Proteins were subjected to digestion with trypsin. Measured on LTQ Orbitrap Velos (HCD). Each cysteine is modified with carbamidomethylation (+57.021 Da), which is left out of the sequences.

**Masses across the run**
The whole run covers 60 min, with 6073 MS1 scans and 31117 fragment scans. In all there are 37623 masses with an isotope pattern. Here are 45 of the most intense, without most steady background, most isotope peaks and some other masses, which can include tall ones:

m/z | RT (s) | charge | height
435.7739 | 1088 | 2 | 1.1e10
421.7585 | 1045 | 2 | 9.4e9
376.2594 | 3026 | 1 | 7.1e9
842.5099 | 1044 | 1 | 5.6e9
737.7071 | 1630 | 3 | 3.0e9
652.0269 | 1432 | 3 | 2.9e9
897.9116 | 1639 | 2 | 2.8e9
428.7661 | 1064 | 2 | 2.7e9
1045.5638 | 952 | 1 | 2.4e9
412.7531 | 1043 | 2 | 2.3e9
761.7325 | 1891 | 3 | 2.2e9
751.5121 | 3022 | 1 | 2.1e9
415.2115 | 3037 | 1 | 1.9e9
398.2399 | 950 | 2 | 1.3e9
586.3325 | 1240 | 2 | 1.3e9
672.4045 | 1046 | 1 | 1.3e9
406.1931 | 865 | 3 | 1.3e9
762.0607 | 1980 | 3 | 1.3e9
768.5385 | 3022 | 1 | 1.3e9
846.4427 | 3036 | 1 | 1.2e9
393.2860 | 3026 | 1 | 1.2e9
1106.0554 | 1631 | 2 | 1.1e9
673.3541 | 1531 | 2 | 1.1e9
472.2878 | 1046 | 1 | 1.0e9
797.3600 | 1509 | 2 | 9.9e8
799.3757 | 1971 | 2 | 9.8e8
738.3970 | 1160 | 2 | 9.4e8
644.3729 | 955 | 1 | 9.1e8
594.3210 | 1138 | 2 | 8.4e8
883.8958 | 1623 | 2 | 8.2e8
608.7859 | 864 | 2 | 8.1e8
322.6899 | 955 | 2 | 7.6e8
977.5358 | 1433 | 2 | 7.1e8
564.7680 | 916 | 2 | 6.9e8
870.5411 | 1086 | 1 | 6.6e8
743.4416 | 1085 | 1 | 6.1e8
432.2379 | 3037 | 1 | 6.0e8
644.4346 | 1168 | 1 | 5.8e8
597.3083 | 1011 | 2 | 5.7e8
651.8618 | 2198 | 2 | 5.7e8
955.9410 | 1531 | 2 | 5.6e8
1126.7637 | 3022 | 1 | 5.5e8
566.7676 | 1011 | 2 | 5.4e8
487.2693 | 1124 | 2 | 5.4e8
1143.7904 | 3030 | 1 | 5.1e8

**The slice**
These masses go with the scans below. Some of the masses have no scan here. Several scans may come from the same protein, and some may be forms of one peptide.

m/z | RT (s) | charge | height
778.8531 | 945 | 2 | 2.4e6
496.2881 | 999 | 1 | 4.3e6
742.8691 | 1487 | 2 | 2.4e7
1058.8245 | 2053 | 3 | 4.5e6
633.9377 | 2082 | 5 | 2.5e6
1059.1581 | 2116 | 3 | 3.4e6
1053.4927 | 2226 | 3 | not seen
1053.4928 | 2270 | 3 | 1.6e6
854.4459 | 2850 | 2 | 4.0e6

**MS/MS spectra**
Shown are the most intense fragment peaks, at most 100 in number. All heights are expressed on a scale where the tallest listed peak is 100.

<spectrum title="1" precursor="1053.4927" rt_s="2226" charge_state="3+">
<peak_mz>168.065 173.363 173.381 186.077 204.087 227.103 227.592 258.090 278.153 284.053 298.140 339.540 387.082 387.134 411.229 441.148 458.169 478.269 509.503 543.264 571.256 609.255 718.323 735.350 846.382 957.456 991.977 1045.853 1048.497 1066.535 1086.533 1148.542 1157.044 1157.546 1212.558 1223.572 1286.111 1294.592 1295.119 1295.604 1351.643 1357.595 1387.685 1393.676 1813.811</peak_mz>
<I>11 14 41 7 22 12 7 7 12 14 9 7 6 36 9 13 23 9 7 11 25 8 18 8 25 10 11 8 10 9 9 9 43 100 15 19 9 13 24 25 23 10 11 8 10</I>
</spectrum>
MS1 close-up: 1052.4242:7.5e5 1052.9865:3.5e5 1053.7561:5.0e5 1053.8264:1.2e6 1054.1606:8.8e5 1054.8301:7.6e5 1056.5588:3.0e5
Plausible peptides:
  CPESLFQPAFLGMESAGIHETTYNSIMK (90%)
Assigned peaks: b2 at 258.090, y2 at 278.153, b3 at 387.134, y4 at 478.269, y10 at 1223.572, y12 at 1393.676

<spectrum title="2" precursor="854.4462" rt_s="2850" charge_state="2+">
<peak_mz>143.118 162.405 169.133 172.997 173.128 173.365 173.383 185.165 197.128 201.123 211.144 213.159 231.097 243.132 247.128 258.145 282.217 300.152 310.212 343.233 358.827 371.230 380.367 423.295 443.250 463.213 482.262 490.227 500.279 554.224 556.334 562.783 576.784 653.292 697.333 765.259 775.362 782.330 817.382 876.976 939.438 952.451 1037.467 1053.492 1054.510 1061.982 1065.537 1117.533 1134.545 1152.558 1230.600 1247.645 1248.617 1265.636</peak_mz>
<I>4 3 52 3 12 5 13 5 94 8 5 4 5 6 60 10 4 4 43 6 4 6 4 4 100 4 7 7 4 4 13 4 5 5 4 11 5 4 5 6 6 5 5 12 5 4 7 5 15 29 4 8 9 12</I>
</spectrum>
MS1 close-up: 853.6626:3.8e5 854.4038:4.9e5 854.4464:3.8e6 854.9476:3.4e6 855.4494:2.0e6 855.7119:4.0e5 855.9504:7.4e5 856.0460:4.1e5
Plausible peptides:
  SIGIEYFENVLPVID (99%)
Assigned peaks: int. PV-CO at 169.133, a2 at 173.128, int. VL-CO at 185.165, int. PV at 197.128, b2 at 201.123, int. LP at 211.144, int. VL at 213.159, int. IE at 243.132, y2 at 247.128, b3 at 258.145, int. VLP at 310.212, a4 at 343.233, b4 at 371.230, int. LPVI at 423.295, y4 at 443.250, b5-H2O at 482.262, int. FENV at 490.227, int. YFEN at 554.224, y5 at 556.334, b8 at 939.438, b9 at 1053.492, b10-H2O at 1134.545, b10 at 1152.558, b11-NH3 at 1248.617, b11 at 1265.636

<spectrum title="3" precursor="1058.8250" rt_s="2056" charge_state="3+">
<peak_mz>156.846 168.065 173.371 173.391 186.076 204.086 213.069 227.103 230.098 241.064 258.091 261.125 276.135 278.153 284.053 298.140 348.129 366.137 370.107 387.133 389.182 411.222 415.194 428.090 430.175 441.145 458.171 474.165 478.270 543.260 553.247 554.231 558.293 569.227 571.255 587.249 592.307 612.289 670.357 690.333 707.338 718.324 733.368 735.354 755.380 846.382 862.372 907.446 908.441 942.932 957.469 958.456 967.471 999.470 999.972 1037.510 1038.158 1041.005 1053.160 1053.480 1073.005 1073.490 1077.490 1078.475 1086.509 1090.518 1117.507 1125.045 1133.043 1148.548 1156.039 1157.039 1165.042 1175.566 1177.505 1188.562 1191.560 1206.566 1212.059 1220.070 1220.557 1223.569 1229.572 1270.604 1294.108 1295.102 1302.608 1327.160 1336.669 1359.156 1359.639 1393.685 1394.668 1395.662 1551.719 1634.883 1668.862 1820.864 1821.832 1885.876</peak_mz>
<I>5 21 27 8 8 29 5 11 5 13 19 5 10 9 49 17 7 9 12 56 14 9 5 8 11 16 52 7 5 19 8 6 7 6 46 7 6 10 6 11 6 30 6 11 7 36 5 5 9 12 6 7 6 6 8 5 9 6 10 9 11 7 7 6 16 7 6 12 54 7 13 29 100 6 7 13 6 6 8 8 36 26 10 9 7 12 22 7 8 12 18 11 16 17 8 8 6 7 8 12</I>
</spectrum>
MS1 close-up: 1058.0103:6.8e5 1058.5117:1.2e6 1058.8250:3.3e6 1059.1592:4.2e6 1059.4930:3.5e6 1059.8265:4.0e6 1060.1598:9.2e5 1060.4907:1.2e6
Against scan 1, the neutral mass is about 16.00 Da heavier. Recurring here: scan 1's b2, b3, y2, y4, y10 and y12.
Plausible peptides:
  CPESLFQPAFLGM[Oxidation]ESAGIHETTYNSIMK (99%)
Assigned peaks: a2 at 230.098, b2 at 258.091, y2-NH3 at 261.125, y2 at 278.153, b3 at 387.133, b4 at 474.165, y4 at 478.270, b5 at 587.249, y5 at 592.307, y10++ at 612.289, y6 at 755.380, b7 at 862.372, y17++ at 942.932, y8 at 957.469, y18-CH4SO++ at 967.471, y18++ at 999.470, y18++ 13C at 999.972, y19-CH4SO++ at 1041.005, prec-NH3+++ at 1053.160, y19++ at 1073.005, y9 at 1086.509, y21-CH4SO++ at 1125.045, y21-NH3++ at 1148.548, y21++ at 1157.039, y22-H2O++ at 1212.059, y10 at 1223.569, y11 at 1336.669, y12 at 1393.685, y25++ at 1394.668, y14 at 1551.719

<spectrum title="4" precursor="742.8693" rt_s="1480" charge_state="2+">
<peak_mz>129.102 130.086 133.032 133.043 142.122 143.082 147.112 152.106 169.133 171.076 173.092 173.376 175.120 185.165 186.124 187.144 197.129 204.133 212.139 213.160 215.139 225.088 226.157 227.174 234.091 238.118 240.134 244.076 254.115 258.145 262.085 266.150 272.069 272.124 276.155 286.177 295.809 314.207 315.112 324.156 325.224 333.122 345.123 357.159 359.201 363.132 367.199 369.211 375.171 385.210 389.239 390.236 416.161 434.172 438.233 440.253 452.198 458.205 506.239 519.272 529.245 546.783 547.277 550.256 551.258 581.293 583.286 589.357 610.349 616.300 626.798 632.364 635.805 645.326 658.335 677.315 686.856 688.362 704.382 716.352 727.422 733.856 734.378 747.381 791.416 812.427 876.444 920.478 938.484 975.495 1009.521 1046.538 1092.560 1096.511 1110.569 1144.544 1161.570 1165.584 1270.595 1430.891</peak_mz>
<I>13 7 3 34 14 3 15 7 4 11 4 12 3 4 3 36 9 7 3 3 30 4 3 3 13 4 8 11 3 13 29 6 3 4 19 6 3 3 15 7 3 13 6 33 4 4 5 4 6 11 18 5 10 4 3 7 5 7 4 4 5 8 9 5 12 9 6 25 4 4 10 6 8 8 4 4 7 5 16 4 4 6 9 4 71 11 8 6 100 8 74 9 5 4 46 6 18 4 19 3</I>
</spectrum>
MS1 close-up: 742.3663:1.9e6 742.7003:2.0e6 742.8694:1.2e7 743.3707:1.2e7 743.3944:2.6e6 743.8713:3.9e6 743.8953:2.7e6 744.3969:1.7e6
Plausible peptides:
  LTCTAFSDSLIEK (99%)
Assigned peaks: y1-H2O at 129.102, y1-NH3 at 130.086, immonium C(cam) at 133.043, y1 at 147.112, int. TA at 173.092, a2 at 187.144, b2-H2O at 197.129, b2 at 215.139, int. LI at 227.174, int. TC-CO at 234.091, int. TC-H2O at 244.076, y2-H2O at 258.145, int. TC at 262.085, y2 at 276.155, int. SLI at 314.207, int. CTA-H2O at 315.112, int. CTA at 333.122, int. TCT-H2O at 345.123, b3-H2O at 357.159, int. TCT at 363.132, b3 at 375.171, y3 at 389.239, int. TCTA at 434.172, b4-H2O at 458.205, b5-H2O at 529.245, y10-H2O++ at 546.783, y10-NH3++ at 547.277, y5 at 589.357, y11-H2O++ at 626.798, y11++ at 635.805, y12-H2O++ at 677.315, y6 at 704.382, prec-H2O++ at 733.856, y7 at 791.416, y8-H2O at 920.478, y8 at 938.484, y9 at 1009.521, y10-H2O at 1092.560, b10 at 1096.511, y10 at 1110.569, y11 at 1270.595

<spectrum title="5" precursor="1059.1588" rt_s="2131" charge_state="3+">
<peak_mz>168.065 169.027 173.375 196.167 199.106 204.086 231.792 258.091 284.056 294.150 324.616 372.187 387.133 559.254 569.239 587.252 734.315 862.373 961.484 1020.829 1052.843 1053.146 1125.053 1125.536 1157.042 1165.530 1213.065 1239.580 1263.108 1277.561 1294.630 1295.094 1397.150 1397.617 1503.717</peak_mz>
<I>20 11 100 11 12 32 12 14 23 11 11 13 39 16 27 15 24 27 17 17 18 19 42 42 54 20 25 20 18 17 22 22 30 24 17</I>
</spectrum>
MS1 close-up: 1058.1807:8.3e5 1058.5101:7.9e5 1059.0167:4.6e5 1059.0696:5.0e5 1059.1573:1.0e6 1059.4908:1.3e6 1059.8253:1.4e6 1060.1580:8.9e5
Plausible peptides:
  CPESLFQPAFLGMESAGIHETTYNSIM[Oxidation]K isolated at M+1 (90%)
Assigned peaks: b2 at 258.091, y2 at 294.150, b3 at 387.133, a5 at 559.254, b5-H2O at 569.239, b5 at 587.252, b6 at 734.315, b7 at 862.373, prec-NH3+++ at 1053.146, y21-CH4SO++ at 1125.053, y21++ at 1157.042, y10 at 1239.580, y23++ at 1294.630

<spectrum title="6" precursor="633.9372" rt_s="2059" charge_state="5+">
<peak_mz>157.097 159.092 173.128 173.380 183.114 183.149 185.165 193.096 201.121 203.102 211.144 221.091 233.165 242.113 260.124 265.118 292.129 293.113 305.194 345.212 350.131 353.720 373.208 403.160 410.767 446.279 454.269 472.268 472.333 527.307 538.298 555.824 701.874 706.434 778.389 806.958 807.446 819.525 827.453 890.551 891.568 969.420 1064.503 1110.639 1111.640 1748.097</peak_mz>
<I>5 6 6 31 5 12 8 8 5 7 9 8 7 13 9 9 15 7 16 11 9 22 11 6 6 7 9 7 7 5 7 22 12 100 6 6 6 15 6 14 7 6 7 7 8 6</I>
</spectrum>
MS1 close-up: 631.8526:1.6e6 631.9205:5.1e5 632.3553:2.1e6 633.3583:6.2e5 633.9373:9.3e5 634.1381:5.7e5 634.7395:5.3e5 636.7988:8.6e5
Plausible peptides:
  TTGIVLDSGDGVTHTVPIYEGYALPHAILR (90%)
Assigned peaks: int. GV at 157.097, int. VT-CO at 173.128, int. VT-H2O at 183.114, int. PI-CO at 183.149, int. GY-CO at 193.096, int. VT at 201.121, b2 at 203.102, int. PI at 211.144, int. GY at 221.091, b3-H2O at 242.113, b3 at 260.124, int. YE-CO at 265.118, int. GYA at 292.129, int. YE at 293.113, y5++ at 305.194, y6-NH3++ at 345.212, int. YEG at 350.131, y6++ at 353.720, b4 at 373.208, b5-H2O at 454.269, y9++ at 527.307, y14+++ at 538.298, y10++ at 555.824, y12++ at 701.874, y6 at 706.434, y7 at 819.525, y8 at 890.551, y10 at 1110.639, y10 13C at 1111.640

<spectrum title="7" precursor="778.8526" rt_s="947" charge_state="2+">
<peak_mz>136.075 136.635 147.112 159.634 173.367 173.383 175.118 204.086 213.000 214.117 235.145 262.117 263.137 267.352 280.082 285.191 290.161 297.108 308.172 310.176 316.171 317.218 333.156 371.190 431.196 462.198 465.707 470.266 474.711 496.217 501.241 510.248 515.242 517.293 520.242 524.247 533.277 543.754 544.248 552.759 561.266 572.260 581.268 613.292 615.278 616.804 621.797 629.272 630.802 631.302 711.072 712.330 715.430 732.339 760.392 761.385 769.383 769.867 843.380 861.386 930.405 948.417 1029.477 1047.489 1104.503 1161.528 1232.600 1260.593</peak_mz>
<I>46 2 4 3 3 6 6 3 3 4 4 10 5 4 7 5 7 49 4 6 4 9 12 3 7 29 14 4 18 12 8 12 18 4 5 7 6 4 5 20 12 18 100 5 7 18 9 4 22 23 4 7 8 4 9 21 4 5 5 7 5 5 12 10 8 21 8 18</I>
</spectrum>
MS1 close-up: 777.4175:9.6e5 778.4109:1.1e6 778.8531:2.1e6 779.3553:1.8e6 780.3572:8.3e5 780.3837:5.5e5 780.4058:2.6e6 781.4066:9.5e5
Plausible peptides:
  GIHGEHTESVGGVYD (99%)
Assigned peaks: immonium Y at 136.075, int. VGG at 214.117, int. VY-CO at 235.145, int. VY at 263.137, b3-H2O at 290.161, y2 at 297.108, b3 at 308.172, b8++ at 431.196, b9-H2O++ at 465.707, b9++ at 474.711, b10-H2O++ at 515.242, b10++ at 524.247, b11-H2O++ at 543.754, b11++ at 552.759, b12-H2O++ at 572.260, b12++ at 581.268, b13-H2O++ at 621.797, b13++ at 630.802, b13++ 13C at 631.302, b14++ at 712.330, b7 at 732.339, b8-H2O at 843.380, b8 at 861.386, b9-H2O at 930.405, b9 at 948.417, b10-H2O at 1029.477, b10 at 1047.489, b11 at 1104.503, b12 at 1161.528, a13 at 1232.600, b13 at 1260.593

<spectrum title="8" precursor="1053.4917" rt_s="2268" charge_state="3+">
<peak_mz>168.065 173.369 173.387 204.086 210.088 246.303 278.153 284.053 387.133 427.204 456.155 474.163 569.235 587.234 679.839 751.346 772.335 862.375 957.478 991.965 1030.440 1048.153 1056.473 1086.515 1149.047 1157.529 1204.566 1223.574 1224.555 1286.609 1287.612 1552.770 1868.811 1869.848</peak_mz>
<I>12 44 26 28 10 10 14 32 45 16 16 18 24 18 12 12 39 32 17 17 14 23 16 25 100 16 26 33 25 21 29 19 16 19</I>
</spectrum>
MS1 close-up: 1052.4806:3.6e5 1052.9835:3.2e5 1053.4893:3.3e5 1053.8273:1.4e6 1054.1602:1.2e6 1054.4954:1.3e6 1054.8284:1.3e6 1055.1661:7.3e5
The same precursor as scan 1. The peaks in common include that scan's b3, y2 and y10.
Plausible peptides:
  CPESLFQPAFLGMESAGIHETTYNSIMK (90%)
Assigned peaks: y2 at 278.153, b3 at 387.133, b4-H2O at 456.155, b4 at 474.163, b5-H2O at 569.235, b7 at 862.375, y8 at 957.478, y9 at 1086.515, y21++ at 1149.047, y22-NH3++ at 1204.566, y10 at 1223.574, y23++ at 1286.609

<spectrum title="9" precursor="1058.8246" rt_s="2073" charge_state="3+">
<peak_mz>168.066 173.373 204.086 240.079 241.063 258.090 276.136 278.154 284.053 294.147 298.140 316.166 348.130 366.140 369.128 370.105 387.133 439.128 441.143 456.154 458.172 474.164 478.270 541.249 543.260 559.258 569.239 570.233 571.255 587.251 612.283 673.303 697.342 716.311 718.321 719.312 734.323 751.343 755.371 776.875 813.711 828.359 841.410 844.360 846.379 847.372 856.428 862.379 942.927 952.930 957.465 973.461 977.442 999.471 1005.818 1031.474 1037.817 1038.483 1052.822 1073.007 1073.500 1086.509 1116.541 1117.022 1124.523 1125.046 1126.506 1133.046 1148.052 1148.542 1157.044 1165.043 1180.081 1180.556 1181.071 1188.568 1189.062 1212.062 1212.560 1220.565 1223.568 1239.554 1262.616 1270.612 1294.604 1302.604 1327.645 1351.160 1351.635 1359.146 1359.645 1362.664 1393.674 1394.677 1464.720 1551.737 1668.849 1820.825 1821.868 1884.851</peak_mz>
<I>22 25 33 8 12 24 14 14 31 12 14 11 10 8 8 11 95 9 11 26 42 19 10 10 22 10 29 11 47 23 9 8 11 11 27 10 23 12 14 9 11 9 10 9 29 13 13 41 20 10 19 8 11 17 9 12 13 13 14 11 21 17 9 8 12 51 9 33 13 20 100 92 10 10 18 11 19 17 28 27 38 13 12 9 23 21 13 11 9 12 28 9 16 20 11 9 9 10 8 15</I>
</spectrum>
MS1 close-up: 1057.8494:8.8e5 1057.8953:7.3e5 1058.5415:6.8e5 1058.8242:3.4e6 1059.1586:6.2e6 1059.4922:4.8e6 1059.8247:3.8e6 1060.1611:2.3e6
Same precursor as scan 3 and at about the same time. Recurring here: that scan's y10++, y12, y14, y17++, y18++, y19++, y21++ and y25++.
Plausible peptides:
  CPESLFQPAFLGM[Oxidation]ESAGIHETTYNSIMK (99%)
Assigned peaks: b2-H2O at 240.079, b2 at 258.090, int. FQ at 276.136, y2 at 278.154, int. PAF at 316.166, b3-H2O at 369.128, b3 at 387.133, b4-H2O at 456.154, b4 at 474.164, y4 at 478.270, a5 at 559.258, b5-H2O at 569.239, b5 at 587.251, y10++ at 612.283, y12++ at 697.342, b6-H2O at 716.311, b6 at 734.323, y6 at 755.371, b7-H2O at 844.360, y7 at 856.428, b7 at 862.379, y17++ at 942.927, y8 at 957.465, y18++ at 999.471, prec-H2O+++ at 1052.822, y19++ at 1073.007, y19++ 13C at 1073.500, y9 at 1086.509, y21-CH4SO++ at 1125.046, y21-H2O++ at 1148.052, y21-NH3++ at 1148.542, y21++ at 1157.044, y22-H2O++ at 1212.062, y22-NH3++ at 1212.560, y10 at 1223.568, y23-CH4SO++ at 1262.616, y23++ at 1294.604, y24++ at 1351.160, y25-CH4SO++ at 1362.664, y12 at 1393.674, y25++ at 1394.677, y13 at 1464.720, y14 at 1551.737, b17-H2O at 1820.825, y17 at 1884.851

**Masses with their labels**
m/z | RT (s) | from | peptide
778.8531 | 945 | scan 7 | GIHGEHTESVGGVYD
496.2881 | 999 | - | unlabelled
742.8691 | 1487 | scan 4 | LTCTAFSDSLIEK
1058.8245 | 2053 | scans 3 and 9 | CPESLFQPAFLGM[Oxidation]ESAGIHETTYNSIMK
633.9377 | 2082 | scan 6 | TTGIVLDSGDGVTHTVPIYEGYALPHAILR
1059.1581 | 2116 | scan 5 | CPESLFQPAFLGMESAGIHETTYNSIM[Oxidation]K isolated at M+1
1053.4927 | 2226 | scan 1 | CPESLFQPAFLGMESAGIHETTYNSIMK
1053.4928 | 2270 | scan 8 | CPESLFQPAFLGMESAGIHETTYNSIMK
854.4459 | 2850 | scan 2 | SIGIEYFENVLPVID